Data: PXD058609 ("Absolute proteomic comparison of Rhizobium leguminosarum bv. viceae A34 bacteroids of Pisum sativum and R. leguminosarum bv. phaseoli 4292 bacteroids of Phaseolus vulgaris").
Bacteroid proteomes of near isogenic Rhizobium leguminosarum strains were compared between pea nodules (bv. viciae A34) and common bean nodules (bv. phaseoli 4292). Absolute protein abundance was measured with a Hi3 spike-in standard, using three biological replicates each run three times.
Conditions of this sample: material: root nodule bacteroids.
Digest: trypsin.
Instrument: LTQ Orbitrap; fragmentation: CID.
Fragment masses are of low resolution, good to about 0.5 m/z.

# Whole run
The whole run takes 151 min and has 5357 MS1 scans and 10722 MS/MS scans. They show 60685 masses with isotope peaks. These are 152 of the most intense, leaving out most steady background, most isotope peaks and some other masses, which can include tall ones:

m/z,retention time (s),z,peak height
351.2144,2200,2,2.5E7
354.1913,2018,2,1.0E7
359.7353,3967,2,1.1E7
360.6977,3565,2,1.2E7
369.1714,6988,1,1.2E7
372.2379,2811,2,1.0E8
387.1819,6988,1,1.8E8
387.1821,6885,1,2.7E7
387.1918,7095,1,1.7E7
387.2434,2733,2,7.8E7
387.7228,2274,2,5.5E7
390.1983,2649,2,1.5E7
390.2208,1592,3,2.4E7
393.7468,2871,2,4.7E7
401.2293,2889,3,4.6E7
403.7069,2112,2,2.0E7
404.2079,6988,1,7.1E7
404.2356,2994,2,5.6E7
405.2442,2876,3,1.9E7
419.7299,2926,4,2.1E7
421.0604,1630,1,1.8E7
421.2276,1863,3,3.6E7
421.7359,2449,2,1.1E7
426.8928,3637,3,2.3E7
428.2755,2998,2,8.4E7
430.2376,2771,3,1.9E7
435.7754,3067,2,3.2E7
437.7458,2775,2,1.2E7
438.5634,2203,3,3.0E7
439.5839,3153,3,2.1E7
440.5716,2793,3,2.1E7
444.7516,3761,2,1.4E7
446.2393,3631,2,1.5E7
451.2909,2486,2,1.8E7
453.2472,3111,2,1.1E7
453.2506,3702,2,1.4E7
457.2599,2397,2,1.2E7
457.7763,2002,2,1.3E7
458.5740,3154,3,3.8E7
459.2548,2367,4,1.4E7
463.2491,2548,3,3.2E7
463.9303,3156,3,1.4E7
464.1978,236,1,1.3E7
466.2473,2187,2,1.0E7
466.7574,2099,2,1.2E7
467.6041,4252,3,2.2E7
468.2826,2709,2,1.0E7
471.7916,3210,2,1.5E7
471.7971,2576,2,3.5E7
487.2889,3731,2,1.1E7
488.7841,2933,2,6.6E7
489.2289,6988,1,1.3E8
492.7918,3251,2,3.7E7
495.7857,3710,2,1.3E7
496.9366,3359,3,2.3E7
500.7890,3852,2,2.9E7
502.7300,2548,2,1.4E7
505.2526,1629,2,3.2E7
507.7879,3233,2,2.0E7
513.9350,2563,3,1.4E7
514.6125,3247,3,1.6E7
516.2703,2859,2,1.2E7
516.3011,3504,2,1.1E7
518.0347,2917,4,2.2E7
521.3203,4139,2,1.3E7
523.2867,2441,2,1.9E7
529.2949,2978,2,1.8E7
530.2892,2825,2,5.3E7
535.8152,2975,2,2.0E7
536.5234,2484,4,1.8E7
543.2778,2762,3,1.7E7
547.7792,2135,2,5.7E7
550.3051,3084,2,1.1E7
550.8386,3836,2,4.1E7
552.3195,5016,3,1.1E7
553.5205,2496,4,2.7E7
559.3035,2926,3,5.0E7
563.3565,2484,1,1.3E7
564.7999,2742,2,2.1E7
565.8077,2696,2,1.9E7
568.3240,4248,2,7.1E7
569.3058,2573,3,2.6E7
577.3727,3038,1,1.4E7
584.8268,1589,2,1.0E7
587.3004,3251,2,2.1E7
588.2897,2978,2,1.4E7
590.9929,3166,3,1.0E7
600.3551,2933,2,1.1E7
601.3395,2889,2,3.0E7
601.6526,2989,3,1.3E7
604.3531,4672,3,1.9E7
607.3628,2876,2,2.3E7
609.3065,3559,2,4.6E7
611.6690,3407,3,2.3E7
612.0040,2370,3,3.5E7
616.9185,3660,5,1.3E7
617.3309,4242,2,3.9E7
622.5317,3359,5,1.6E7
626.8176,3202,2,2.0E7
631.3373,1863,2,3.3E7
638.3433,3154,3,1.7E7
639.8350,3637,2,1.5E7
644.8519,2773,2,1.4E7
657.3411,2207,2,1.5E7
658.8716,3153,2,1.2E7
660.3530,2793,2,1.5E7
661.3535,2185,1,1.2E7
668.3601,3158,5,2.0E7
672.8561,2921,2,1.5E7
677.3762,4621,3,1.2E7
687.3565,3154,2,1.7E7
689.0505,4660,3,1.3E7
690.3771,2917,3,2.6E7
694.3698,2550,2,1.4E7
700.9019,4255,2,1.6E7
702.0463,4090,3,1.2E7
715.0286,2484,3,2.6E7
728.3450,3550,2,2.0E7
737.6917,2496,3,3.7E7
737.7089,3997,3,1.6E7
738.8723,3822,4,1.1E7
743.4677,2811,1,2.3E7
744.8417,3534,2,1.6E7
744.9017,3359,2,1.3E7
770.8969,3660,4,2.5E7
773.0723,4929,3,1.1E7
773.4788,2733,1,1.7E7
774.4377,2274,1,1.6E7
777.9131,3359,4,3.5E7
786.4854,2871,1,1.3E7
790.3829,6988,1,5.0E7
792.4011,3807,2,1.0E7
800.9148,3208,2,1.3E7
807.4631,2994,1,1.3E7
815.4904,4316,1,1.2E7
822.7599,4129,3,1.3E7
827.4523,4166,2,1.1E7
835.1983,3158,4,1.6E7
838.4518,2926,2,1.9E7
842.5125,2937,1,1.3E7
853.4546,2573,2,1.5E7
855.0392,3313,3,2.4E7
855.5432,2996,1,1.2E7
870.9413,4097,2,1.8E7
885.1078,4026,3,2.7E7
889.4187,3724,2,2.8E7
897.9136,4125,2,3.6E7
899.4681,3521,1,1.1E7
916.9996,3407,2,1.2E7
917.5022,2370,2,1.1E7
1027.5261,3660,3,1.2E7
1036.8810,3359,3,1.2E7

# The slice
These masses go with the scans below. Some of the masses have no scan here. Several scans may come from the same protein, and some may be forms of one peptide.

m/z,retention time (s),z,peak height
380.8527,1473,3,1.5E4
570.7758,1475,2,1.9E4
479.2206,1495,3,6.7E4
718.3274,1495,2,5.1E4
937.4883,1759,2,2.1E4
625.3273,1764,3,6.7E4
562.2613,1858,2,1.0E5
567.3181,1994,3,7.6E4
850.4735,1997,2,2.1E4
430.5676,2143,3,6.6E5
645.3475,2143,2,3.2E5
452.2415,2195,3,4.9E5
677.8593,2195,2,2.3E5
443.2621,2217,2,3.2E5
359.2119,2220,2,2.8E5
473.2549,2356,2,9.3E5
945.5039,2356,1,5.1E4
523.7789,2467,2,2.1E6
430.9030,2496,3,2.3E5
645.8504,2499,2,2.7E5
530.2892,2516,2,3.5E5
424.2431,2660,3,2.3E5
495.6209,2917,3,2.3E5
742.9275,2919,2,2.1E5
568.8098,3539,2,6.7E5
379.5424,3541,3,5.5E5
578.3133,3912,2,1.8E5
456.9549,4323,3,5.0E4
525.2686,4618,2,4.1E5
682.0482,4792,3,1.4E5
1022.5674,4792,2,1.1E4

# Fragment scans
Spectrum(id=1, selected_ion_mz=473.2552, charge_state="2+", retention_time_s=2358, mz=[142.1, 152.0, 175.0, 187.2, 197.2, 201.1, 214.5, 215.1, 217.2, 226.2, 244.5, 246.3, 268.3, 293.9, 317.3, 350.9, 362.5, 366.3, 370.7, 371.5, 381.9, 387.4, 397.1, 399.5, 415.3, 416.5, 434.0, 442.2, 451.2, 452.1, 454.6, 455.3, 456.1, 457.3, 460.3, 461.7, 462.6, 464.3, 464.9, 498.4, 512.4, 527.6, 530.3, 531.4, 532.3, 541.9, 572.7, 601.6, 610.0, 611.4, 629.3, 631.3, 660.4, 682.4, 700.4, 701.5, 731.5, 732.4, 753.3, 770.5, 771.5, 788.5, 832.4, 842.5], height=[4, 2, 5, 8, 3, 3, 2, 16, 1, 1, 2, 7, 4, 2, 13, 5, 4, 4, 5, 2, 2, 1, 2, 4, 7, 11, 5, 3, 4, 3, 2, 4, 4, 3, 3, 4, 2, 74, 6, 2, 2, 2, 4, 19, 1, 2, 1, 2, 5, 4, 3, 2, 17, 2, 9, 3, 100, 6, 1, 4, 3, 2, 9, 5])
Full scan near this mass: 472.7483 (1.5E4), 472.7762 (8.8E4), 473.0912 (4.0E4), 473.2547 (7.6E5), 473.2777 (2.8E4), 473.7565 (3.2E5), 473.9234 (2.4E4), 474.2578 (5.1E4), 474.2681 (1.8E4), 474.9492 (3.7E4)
Assigned peaks:
y2 +AR	246.3
y3 +A	317.3
y4 +V	416.5
y5 +D	531.4
y6 +E	660.4
y7 +A	731.5
y8 +T	832.4
b2 +LT	215.1
b4 +AE	415.3
b5 +D	530.3
b6 +V	629.3
b7 +A	700.4
b2-H2O	197.2
b3-H2O	268.3
b6-H2O	611.4
b7-H2O	682.4
a2	187.2
prec-H2O^2	464.3
y5+i	532.3
b7+i	701.5
y7+i	732.4
Leading candidate: LTAEDVAAR
Reliability: 99%
Alternatives: none in contention

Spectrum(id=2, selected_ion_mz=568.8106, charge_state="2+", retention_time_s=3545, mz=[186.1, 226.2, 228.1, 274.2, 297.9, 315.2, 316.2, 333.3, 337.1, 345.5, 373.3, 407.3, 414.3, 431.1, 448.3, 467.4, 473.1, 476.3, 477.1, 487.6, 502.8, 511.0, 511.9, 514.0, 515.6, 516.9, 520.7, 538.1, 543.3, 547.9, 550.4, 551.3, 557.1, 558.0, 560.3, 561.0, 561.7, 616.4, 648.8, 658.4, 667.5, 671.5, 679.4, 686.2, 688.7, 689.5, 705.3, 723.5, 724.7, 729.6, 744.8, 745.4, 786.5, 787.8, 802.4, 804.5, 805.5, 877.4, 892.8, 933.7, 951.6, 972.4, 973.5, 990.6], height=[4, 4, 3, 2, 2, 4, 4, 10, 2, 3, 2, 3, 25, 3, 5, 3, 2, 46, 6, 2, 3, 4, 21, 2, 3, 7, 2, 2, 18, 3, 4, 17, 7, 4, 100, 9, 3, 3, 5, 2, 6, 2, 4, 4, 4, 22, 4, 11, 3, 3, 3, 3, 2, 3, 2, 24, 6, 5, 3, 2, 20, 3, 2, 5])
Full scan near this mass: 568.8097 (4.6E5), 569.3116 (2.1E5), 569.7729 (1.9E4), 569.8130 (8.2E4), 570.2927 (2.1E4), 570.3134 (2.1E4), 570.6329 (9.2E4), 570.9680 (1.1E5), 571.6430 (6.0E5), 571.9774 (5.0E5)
Assigned peaks:
y4	414.3
y6 +KF	689.5
y7 +D	804.5
y8 +F	951.6
y8^2	476.3
y9^2 +A	511.9
b2 +NA	186.1
b3 +F	333.3
b4 +D	448.3
b6 +KF	723.5
b8 +PG	877.4
b9 +I	990.6
y7-H2O	786.5
y8-H2O	933.7
b3-H2O	315.2
b3-NH3	316.2
b4-NH3	431.1
b6-H2O	705.3
b7-H2O	802.4
prec-H2O^2	560.3
b6+i	724.7
y7+i	805.5
Leading candidate: NAFDKFPGIK
Reliability: 99%
Alternatives: none in contention

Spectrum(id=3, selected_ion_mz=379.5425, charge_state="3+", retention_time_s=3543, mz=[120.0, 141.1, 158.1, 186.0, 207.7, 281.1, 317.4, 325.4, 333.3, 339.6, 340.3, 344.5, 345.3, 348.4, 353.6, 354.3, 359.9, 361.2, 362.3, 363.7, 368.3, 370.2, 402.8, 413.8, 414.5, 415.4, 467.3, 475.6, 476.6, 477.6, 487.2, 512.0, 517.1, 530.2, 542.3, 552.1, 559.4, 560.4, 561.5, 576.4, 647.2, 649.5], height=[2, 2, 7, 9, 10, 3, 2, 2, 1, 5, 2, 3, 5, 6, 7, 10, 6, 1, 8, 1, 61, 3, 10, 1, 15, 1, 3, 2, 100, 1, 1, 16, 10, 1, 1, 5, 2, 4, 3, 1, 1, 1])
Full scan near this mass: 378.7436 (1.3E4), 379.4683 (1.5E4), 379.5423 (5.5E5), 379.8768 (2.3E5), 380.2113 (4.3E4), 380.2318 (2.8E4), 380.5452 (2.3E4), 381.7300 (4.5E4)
The same neutral mass as scan 2, at another charge and at about the same time. The peaks in common include that scan's b2, y4, y8^2 and y9^2.
Assigned peaks:
y4	414.5
y4^2	207.7
y6^2 +KF	345.3
y7^2 +D	402.8
y8^2 +F	476.6
y9^2 +A	512.0
b2 +NA	186.0
b6^2	362.3
a2	158.1
F immonium	120.0
y4+i	415.4
Leading candidate: NAFDKFPGIK
Reliability: 99%
Alternatives: none in contention

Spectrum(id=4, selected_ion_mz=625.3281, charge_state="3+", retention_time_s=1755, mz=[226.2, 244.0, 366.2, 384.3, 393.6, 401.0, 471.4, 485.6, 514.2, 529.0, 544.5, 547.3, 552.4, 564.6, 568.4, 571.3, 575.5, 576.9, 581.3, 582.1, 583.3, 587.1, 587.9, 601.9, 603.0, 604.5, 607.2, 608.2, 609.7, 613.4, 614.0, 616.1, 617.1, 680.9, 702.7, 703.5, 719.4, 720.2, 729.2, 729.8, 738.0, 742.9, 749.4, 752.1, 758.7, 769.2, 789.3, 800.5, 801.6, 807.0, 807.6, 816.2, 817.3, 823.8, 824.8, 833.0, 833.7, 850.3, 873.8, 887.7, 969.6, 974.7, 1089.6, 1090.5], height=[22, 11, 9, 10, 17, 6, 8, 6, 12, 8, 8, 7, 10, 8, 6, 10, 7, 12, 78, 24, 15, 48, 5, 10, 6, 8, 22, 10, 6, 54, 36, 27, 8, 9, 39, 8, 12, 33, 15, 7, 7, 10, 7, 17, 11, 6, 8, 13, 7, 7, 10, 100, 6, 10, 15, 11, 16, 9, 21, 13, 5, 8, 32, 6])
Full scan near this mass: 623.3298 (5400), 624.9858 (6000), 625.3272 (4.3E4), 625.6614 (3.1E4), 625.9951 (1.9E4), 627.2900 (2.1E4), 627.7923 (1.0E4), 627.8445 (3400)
Assigned peaks:
y4	471.4
y7^2 +GKE	393.6
y14^2	680.9
y17^3 +RLE	587.1
b4	514.2
b5 +G	571.3
b8 +SAA	800.5
b10 +SS	974.7
b11 +D	1089.6
b14^2 +GKE	702.7
b15^2 +V	752.1
b16^2 +K	816.2
b17^3 +P	576.9
y2-H2O	226.2
y9-H2O	969.6
b15-H2O^2	742.9
b16-H2O^2	807.0
y2 or a2	244.0
b8+i	801.6
b11+i	1090.5
Leading candidate: DRLEGSAASSDGKEVKPK
Reliability: 99%
Alternatives: none in contention

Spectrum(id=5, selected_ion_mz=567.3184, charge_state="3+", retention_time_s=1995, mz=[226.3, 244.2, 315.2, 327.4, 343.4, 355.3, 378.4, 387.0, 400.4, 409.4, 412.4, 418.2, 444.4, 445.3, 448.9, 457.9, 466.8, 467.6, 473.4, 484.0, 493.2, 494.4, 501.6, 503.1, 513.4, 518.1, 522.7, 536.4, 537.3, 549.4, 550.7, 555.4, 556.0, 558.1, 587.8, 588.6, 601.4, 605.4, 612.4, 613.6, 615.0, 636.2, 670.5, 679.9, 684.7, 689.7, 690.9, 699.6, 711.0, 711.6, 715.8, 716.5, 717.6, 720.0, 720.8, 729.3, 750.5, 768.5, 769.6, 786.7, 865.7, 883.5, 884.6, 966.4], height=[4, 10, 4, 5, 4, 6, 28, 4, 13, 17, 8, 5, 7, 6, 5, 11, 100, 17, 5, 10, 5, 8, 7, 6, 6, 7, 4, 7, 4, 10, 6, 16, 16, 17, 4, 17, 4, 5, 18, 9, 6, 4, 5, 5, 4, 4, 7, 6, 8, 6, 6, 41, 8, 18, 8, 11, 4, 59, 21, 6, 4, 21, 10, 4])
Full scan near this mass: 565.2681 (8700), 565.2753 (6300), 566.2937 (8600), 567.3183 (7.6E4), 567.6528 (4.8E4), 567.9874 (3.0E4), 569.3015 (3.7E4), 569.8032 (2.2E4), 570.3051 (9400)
Assigned peaks:
y4	412.4
y5 +T	513.4
y6 +V	612.4
y7 +V	711.6
y8 +G	768.5
y9 +N(+0.98)	883.5
b4	444.4
b7 +GSK	716.5
b8^2 +T	409.4
b9^2 +N(+0.98)	466.8
y10-H2O^2	484.0
b8-H2O^2	400.4
b9-H2O^2	457.9
y2 or b2	244.2
b15-H2O^2 or y15-H2O^2	720.0
y15^2 or b15^2	729.3
b7+i	717.6
y8+i	769.6
y9+i	884.6
Leading candidate: RSVTGSKTN(+0.98)GVVTPAPK
Reliability: 98%
Alternatives: none in contention

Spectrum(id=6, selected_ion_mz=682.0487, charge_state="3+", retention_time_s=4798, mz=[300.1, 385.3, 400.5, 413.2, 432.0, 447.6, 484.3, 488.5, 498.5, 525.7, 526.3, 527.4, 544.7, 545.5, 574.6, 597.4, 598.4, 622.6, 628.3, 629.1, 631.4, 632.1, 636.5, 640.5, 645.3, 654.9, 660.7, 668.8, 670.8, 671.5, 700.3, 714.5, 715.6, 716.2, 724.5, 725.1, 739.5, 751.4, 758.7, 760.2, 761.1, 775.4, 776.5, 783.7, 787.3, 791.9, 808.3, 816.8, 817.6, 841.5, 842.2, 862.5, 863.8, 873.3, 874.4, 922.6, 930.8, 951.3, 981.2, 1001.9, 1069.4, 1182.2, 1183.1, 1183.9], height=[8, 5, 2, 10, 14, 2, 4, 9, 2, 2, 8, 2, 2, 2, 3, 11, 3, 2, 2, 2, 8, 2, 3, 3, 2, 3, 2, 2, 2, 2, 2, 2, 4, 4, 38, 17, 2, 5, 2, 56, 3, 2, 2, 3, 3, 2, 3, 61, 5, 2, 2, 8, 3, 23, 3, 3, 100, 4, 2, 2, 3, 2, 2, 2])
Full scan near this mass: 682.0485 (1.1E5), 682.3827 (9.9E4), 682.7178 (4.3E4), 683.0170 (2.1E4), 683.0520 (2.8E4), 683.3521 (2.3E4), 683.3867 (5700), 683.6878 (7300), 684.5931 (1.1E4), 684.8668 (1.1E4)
Assigned peaks:
y8	862.5
y8^2	432.0
y9^2 +L	488.5
y11^2 +TA	574.6
y13^2 +WN	724.5
y14^2 +A	760.2
y15^2 +I	816.8
y16^2 +I	873.3
y17^2 +D	930.8
b3 +AID	300.1
b4 +I	413.2
b5 +I	526.3
b6 +A	597.4
b10	1069.4
b12^2 +LP	640.5
b5+i	527.4
b6+i	598.4
Leading candidate: AIDIIAWNTALPEGPVHVK
Reliability: 99%
Alternatives: none in contention

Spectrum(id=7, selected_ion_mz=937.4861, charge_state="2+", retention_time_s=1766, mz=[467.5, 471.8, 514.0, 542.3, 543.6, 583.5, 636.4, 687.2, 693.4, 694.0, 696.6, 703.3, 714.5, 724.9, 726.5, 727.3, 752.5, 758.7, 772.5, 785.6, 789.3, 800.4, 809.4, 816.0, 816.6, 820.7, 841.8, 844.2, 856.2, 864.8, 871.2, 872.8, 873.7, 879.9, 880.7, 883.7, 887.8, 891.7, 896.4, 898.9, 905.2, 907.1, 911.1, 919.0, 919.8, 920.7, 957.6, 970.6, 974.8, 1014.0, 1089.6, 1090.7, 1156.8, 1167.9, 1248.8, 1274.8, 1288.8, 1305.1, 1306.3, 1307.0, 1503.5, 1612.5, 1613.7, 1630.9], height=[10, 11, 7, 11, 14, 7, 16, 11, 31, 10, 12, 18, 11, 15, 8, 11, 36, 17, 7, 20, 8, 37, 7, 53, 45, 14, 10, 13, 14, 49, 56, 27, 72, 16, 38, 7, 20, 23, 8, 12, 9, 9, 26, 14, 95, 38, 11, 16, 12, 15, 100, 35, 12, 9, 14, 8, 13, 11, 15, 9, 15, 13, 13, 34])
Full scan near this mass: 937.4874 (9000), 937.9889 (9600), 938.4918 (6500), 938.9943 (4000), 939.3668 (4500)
Same neutral mass as scan 4, at another charge and at about the same time. Shared peaks include scan 4's b8, b11 and b16^2.
Assigned peaks:
y7	785.6
b8	800.4
b11 +SSD	1089.6
b13 +GK	1274.8
b16 +EVK	1630.9
b16^2	816.0
b17^2 +P	864.8
y5-NH3	583.5
y8-NH3	883.7
y9-NH3	970.6
y17-H2O^2	871.2
b10-NH3	957.6
a8	772.5
b11+i	1090.7
Leading candidate: DRLEGSAASSDGKEVKPK
Reliability: 99%
Alternatives: none in contention

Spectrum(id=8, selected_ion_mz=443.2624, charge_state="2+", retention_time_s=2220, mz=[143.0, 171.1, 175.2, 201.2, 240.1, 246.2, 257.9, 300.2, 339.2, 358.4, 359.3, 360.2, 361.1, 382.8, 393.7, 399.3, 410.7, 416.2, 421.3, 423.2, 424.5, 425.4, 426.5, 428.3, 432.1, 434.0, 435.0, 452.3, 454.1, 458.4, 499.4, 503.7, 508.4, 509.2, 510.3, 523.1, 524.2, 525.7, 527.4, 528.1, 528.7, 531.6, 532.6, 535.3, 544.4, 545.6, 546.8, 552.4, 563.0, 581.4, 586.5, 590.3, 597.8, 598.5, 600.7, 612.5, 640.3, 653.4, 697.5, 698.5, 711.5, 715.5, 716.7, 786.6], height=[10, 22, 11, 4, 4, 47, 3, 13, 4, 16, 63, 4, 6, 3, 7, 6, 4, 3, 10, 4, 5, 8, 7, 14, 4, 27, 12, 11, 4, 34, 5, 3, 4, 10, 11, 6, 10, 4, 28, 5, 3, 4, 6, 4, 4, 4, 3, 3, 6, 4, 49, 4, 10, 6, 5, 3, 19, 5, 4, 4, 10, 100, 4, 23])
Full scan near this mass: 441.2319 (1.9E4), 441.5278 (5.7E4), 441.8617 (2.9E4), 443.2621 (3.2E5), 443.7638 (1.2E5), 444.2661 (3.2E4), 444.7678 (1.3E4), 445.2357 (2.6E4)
Assigned peaks:
y1 +R	175.2
y2 +A	246.2
y3 +I	359.3
y4 +V	458.4
y5 +Q	586.5
y6 +E	715.5
y6^2	358.4
y7 +A	786.6
b2 +VA	171.1
b3 +E	300.2
b4 +Q	428.3
b5 +V	527.4
b6 +I	640.3
b7 +A	711.5
y6-H2O	697.5
b5-NH3	510.3
a6	612.5
y3+i	360.2
y6+i	716.7
Leading candidate: VAEQVIAR
Reliability: 99%
Alternatives: none in contention

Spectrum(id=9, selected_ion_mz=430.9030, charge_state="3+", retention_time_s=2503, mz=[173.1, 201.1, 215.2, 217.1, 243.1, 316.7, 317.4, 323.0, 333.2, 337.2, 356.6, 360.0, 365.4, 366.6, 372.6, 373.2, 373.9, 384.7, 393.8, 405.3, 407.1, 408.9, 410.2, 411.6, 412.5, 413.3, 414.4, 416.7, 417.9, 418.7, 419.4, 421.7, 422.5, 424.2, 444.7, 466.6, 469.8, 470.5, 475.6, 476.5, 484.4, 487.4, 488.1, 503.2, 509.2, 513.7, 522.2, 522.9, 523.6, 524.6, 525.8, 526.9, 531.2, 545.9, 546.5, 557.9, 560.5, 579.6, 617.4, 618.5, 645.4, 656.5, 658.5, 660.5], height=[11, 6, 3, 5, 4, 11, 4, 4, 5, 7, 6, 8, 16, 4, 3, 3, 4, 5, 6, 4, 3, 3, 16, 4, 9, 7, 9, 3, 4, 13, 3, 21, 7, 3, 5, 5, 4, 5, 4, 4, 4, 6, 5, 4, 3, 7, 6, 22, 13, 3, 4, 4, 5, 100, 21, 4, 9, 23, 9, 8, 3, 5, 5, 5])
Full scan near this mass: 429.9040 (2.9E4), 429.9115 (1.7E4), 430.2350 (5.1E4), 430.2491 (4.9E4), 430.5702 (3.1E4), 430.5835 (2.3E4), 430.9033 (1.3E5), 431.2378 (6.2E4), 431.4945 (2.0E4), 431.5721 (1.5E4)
Assigned peaks:
y3 +SVK	333.2
y6 +GGI	560.5
y7^2 +A	316.7
y11^2	523.6
b7^2	365.4
y9-H2O^2	414.4
Leading candidate: RSAEVDAGGISVK isolated at M+2
Reliability: 99%
Alternatives: none in contention

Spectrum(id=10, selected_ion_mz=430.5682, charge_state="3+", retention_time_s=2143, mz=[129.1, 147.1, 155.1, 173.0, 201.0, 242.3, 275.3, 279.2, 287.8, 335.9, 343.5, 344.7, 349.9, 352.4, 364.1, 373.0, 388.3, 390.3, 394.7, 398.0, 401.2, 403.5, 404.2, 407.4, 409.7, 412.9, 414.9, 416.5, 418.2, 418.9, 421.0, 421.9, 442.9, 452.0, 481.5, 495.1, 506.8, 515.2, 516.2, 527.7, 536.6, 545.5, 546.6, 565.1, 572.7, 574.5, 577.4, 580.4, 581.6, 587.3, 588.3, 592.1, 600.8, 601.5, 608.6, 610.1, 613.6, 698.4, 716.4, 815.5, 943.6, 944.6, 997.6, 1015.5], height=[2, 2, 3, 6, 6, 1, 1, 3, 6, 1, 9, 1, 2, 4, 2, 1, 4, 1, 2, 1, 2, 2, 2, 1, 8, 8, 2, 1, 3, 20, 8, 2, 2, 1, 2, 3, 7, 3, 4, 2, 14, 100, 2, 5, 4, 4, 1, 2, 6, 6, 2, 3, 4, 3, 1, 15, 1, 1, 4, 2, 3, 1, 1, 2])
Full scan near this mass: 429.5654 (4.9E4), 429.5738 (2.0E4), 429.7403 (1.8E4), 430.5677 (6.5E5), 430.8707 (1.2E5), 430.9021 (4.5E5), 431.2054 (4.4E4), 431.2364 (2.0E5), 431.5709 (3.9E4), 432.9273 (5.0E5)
Assigned peaks:
y1 +K	147.1
y3 +IK	388.3
y4 +W	574.5
y4^2	287.8
y5^2 +E	352.4
y8^2 +TRE	545.5
y9^2 +E	610.1
b2 +AE	201.0
b5 +TRE	587.3
b6 +E	716.4
b8 +WI	1015.5
y5-H2O^2	343.5
y9-H2O^2	600.8
y8-H2O^2 or y8-NH3^2	536.6
b5+i	588.3
Leading candidate: AETREEWIKK
Reliability: 99%
Alternatives: none in contention

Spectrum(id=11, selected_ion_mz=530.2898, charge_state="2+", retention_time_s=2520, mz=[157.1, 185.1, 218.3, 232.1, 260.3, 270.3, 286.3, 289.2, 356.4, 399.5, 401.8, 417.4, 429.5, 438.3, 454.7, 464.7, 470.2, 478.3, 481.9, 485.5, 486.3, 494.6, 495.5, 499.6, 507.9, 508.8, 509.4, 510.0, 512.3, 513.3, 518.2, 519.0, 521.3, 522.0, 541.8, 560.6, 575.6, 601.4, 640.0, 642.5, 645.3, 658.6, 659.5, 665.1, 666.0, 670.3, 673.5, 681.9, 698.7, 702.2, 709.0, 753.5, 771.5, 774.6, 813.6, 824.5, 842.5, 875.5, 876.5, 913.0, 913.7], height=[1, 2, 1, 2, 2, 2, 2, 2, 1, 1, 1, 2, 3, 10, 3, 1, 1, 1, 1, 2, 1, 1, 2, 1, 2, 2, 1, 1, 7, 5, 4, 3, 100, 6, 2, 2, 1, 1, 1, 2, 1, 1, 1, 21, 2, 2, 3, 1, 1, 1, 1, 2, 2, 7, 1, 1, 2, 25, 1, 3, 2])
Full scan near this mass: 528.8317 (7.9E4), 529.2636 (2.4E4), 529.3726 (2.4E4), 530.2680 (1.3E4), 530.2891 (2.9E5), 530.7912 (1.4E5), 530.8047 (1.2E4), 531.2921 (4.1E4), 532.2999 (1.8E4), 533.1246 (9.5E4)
Assigned peaks:
y7	774.6
y8 +T	875.5
y8^2	438.3
b2 +AL	185.1
b3 +T	286.3
b9	913.7
y8-H2O^2	429.5
prec-H2O^2	521.3
y8+i	876.5
Leading candidate: ALTDEQLAAK
Reliability: 99%
Alternatives: none in contention

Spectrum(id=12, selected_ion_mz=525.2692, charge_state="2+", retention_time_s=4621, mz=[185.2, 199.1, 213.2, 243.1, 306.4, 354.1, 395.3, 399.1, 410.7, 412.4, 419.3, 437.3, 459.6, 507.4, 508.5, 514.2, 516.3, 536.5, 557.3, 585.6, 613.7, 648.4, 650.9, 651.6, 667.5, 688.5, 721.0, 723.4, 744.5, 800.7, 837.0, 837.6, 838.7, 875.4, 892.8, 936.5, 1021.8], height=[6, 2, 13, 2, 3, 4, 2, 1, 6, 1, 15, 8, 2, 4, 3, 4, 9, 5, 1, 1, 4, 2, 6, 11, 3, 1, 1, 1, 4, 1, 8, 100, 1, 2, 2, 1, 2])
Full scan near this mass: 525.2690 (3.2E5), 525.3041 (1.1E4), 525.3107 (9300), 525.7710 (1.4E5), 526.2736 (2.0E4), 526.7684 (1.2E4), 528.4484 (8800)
Assigned peaks:
y2 +MR	306.4
y3 +M	437.3
y4 +V	536.5
y5 +D	651.6
y6 +W	837.6
b2 +LV	213.2
b4 +WD	514.2
b5 +V	613.7
b6 +M	744.5
b7 +M	875.4
a2	185.2
y3-H2O or y6^2	419.3
prec-H2O^2	516.3
y6+i	838.7
Leading candidate: LVWDVMMR
Reliability: 99%
Alternatives: none in contention

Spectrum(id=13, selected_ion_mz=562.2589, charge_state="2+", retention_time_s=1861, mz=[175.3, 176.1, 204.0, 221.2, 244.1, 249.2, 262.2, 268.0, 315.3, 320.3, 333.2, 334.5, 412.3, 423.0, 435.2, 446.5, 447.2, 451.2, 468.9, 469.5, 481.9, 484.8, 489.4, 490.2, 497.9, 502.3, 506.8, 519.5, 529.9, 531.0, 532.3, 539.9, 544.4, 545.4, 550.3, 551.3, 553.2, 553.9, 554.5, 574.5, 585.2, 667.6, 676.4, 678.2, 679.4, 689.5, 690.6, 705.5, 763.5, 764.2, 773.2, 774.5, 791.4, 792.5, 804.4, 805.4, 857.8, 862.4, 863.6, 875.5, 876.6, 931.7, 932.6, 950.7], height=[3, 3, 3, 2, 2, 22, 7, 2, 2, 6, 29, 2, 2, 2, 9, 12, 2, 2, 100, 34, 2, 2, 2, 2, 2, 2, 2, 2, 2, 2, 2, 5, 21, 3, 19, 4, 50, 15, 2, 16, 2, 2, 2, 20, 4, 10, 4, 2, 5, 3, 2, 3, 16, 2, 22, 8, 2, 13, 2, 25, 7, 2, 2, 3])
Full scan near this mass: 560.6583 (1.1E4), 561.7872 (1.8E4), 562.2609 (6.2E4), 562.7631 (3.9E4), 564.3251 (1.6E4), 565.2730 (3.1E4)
Assigned peaks:
y1 +R	175.3
y2 +S	262.2
y3 +A	333.2
y4 +I	446.5
y5 +Q	574.5
y6 +D	689.5
y7 +D	804.4
y8 +A	875.5
b2 +(-17.03)-QH	249.2
b3 +A	320.3
b4 +D	435.2
b5 +D	550.3
b6 +Q	678.2
b7 +I	791.4
b8 +A	862.4
y2-H2O	244.1
y3-H2O	315.3
b5-H2O	532.3
b7-NH3	774.5
b9-NH3	932.6
a2	221.2
a7	763.5
prec-H2O^2	553.2
b5+i	551.3
b6+i	679.4
y6+i	690.6
b7+i	792.5
y7+i	805.4
b8+i	863.6
y8+i	876.6
Leading candidate: (-17.03)-QHADDQIASR
Reliability: 90%
Alternatives: none in contention

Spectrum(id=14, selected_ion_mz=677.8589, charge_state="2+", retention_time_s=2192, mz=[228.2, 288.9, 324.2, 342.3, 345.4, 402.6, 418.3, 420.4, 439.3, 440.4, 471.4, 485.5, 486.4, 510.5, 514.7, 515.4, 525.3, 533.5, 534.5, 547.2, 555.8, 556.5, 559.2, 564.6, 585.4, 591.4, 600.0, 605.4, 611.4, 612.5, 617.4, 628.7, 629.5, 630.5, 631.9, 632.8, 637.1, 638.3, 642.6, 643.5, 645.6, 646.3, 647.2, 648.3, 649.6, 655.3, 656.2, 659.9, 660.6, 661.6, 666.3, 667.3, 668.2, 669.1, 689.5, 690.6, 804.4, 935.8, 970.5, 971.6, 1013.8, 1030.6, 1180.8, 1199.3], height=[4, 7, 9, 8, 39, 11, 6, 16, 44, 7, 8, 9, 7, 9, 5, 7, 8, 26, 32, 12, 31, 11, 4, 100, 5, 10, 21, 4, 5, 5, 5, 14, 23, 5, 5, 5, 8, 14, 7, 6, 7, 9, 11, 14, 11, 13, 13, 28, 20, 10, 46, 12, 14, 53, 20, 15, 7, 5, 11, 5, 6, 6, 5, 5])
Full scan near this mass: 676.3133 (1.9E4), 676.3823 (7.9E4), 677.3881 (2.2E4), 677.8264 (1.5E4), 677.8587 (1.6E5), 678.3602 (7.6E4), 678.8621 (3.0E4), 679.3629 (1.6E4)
Assigned peaks:
y4	420.4
y6 +IR	689.5
y6^2	345.4
y7 +D	804.4
y9 +PE	1030.6
y10^2 +P	564.6
y11^2 +A	600.0
y12^2 +G	628.7
b3 +VGA	228.2
b7	666.3
b9 +IR	935.8
y5-NH3	559.2
b6-H2O	533.5
b7-H2O	648.3
prec-H2O^2	669.1
b7+i	667.3
Leading candidate: VGAPPEDIRGTSR
Reliability: 99%
Alternatives: none in contention

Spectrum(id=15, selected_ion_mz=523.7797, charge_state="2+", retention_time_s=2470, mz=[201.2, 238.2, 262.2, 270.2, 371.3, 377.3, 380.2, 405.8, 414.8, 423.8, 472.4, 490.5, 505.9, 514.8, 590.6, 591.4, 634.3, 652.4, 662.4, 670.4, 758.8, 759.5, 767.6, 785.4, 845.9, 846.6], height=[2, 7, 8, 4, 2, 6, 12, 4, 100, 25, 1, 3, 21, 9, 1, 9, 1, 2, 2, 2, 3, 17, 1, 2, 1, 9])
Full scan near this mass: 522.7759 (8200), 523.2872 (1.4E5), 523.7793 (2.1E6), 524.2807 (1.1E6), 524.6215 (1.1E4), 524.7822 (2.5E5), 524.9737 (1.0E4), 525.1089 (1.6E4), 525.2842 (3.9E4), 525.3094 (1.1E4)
Assigned peaks:
y2 +SR	262.2
y3 +D	377.3
y7	846.6
y7^2	423.8
b2 +TV	201.2
b6	670.4
b7 +D	785.4
y7-H2O^2	414.8
prec-H2O^2	514.8
Leading candidate: TVDLIQDSR
Reliability: 45%
Alternatives: another sequence or form - 55%

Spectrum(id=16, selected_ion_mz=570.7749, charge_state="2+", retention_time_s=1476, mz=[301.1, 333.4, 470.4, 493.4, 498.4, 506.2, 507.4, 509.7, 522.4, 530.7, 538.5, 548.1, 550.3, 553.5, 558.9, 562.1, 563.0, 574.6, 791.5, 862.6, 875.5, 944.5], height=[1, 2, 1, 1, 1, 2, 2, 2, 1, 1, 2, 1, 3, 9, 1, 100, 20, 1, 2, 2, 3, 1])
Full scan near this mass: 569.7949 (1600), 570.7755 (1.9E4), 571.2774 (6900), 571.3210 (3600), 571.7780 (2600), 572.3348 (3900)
Assigned peaks:
y3 +ASR	333.4
y8	875.5
b5-NH3	550.3
prec-H2O^2	562.1
Leading candidate: QHADDQIASR
Reliability: 90%
Alternatives: none in contention

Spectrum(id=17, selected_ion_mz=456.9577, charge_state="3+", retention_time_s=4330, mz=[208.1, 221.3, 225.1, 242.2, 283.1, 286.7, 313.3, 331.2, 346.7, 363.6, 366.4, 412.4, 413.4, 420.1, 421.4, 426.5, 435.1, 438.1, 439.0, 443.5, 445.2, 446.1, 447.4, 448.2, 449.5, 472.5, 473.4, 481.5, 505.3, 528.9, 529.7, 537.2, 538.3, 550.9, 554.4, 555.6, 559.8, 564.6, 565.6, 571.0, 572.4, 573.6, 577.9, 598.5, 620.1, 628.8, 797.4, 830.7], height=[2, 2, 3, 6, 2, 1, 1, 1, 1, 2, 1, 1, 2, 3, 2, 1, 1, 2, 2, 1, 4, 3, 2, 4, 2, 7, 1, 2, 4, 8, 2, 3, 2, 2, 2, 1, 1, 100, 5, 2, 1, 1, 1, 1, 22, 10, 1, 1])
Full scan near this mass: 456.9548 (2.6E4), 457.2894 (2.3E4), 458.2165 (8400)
Assigned peaks:
y8^2	472.5
y9^2 +I	528.9
y10^2 +A	564.6
y11^2 +Q	628.8
y5-H2O	554.4
b2-NH3	225.1
Leading candidate: IQAIIEEIKALK
Reliability: 90%
Alternatives: none in contention

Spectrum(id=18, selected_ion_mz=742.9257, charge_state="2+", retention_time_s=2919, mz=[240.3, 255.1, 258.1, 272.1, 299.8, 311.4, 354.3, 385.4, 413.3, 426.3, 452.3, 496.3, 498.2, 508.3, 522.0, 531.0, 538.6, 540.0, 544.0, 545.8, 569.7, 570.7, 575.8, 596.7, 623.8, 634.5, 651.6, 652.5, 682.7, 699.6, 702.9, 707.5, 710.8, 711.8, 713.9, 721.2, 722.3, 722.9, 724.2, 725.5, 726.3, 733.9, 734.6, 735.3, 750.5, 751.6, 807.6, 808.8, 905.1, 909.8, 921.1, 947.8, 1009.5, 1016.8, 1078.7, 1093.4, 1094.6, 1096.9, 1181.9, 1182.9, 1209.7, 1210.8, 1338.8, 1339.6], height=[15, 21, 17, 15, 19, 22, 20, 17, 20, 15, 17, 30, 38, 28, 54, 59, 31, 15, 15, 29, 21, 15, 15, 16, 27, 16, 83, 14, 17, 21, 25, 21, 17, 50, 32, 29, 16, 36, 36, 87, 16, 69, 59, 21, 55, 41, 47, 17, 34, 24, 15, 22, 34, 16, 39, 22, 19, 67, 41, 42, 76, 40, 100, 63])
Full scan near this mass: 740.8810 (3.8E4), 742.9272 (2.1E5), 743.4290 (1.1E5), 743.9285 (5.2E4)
Assigned peaks:
y7	735.3
y9 +LV	947.8
b6	651.6
b7 +V	750.5
b8 +G	807.6
b10 +TT	1009.5
b11 +S	1096.9
b12 +I	1209.7
b13 +E	1338.8
y2-H2O	258.1
b6-NH3	634.5
b11-H2O	1078.7
prec-H2O^2	733.9
b6+i	652.5
b8+i	808.8
b12+i	1210.8
b13+i	1339.6
Leading candidate: RGQPVLVGTTSIEK
Reliability: 99%
Alternatives: none in contention

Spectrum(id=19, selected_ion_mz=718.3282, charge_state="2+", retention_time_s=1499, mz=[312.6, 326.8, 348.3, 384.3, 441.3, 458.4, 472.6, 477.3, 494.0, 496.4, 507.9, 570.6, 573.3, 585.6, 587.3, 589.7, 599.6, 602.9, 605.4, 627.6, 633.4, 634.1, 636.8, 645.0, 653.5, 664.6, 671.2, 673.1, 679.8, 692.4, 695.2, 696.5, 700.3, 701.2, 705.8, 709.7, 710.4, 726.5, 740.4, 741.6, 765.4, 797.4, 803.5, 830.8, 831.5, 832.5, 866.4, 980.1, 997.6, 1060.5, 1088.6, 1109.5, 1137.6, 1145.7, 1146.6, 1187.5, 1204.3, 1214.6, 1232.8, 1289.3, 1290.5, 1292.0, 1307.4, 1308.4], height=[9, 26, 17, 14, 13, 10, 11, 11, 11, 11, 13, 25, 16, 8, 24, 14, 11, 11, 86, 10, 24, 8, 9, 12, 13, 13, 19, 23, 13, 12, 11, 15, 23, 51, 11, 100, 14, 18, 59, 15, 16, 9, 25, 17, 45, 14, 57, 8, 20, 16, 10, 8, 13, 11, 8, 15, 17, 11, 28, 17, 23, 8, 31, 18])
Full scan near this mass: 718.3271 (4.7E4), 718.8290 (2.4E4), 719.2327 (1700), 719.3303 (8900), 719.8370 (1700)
Assigned peaks:
y4	348.3
y6 +PC(+57.02)	605.4
y7 +C(+57.02)	765.4
y8 +T	866.4
y10 +NE	1109.5
y11^2 +R	633.4
b4	441.3
b6 +ET	671.2
b7 +C(+57.02)	831.5
b9 +PC(+57.02)	1088.6
b10 +G	1145.7
b11 +S	1232.8
y6-H2O	587.3
b11-H2O	1214.6
prec-H2O^2	709.7
b7+i	832.5
b10+i	1146.6
Leading candidate: IGRNETC(+57.02)PC(+57.02)GSGK
Reliability: 99%
Alternatives: none in contention

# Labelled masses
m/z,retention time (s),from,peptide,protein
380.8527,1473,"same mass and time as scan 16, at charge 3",QHADDQIASR,BON domain-containing protein (A0A444IFF5)
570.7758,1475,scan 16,QHADDQIASR,BON domain-containing protein (A0A444IFF5)
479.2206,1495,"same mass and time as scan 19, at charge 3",IGRNETC(+57.02)PC(+57.02)GSGK,secA
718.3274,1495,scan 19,IGRNETC(+57.02)PC(+57.02)GSGK,secA
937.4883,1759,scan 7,DRLEGSAASSDGKEVKPK,DUF2934 domain-containing protein (A0A2Z4YWH0)
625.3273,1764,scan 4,DRLEGSAASSDGKEVKPK,DUF2934 domain-containing protein (A0A2Z4YWH0)
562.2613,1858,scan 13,(-17.03)-QHADDQIASR,BON domain-containing protein (A0A444IFF5)
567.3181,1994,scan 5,RSVTGSKTN(+0.98)GVVTPAPK,DUF2934 domain-containing protein (A0A2Z4YWH0)
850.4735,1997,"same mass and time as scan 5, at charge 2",RSVTGSKTN(+0.98)GVVTPAPK,DUF2934 domain-containing protein (A0A2Z4YWH0)
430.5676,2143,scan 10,AETREEWIKK,DUF2934 domain-containing protein (A0A2Z4YWH0)
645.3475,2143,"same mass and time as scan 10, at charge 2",AETREEWIKK,DUF2934 domain-containing protein (A0A2Z4YWH0)
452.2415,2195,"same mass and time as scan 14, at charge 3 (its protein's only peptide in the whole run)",VGAPPEDIRGTSR,GguC protein (A0A444IFV1) (rests on one peptide)
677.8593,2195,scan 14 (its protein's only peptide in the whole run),VGAPPEDIRGTSR,GguC protein (A0A444IFV1) (rests on one peptide)
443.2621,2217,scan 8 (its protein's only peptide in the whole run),VAEQVIAR,Phosphatase PAP2 family protein (A0A444I629) (rests on one peptide)
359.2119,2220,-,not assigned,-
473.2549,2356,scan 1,LTAEDVAAR,BON domain-containing protein (A0A444IFF5)
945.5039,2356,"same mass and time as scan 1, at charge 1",LTAEDVAAR,BON domain-containing protein (A0A444IFF5)
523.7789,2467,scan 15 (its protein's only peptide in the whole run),TVDLIQDSR (only a guess),"Acyl carrier protein (A0AAE2MM87), if the peptide is right (rests on one peptide)"
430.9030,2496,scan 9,RSAEVDAGGISVK isolated at M+2,BON domain-containing protein (A0A444IFF5)
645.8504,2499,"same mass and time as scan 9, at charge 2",RSAEVDAGGISVK isolated at M+2,BON domain-containing protein (A0A444IFF5)
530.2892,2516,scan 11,ALTDEQLAAK,secA
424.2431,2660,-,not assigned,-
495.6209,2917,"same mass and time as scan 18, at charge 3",RGQPVLVGTTSIEK,secA
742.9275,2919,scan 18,RGQPVLVGTTSIEK,secA
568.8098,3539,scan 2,NAFDKFPGIK,Ribose transport system substrate-binding protein (A0A7W7E2Q3)
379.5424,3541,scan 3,NAFDKFPGIK,Ribose transport system substrate-binding protein (A0A7W7E2Q3)
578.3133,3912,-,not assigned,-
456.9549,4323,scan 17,IQAIIEEIKALK,secA
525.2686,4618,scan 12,LVWDVMMR,Ribose transport system substrate-binding protein (A0A7W7E2Q3)
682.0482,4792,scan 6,AIDIIAWNTALPEGPVHVK,BON domain-containing protein (A0A444IFF5)
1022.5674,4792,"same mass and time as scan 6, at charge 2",AIDIIAWNTALPEGPVHVK,BON domain-containing protein (A0A444IFF5)

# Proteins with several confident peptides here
- Scans 1, 6, 9, 13 and 16: 4 peptides of BON domain-containing protein (GUK36_31680, A0A444IFF5). These scans cover residues 47-55, 75-103 and 162-174 of its 215 residues.
- Scans 2, 3 and 12: 2 peptides of Ribose transport system substrate-binding protein (GGE66_006499, A0A7W7E2Q3). These scans cover residues 213-222 and 312-319 of its 389 residues.
- Scans 4, 5, 7 and 10: 3 peptides of DUF2934 domain-containing protein (DLJ82_6852, A0A2Z4YWH0). These scans cover residues 2-11, 39-56 and 59-75 of its 84 residues.
- Scans 11, 17, 18 and 19: 4 peptides of Protein translocase subunit SecA (secA, A0A2K9Z949). These scans cover residues 39-48, 437-450, 530-541 and 881-893 of its 905 residues.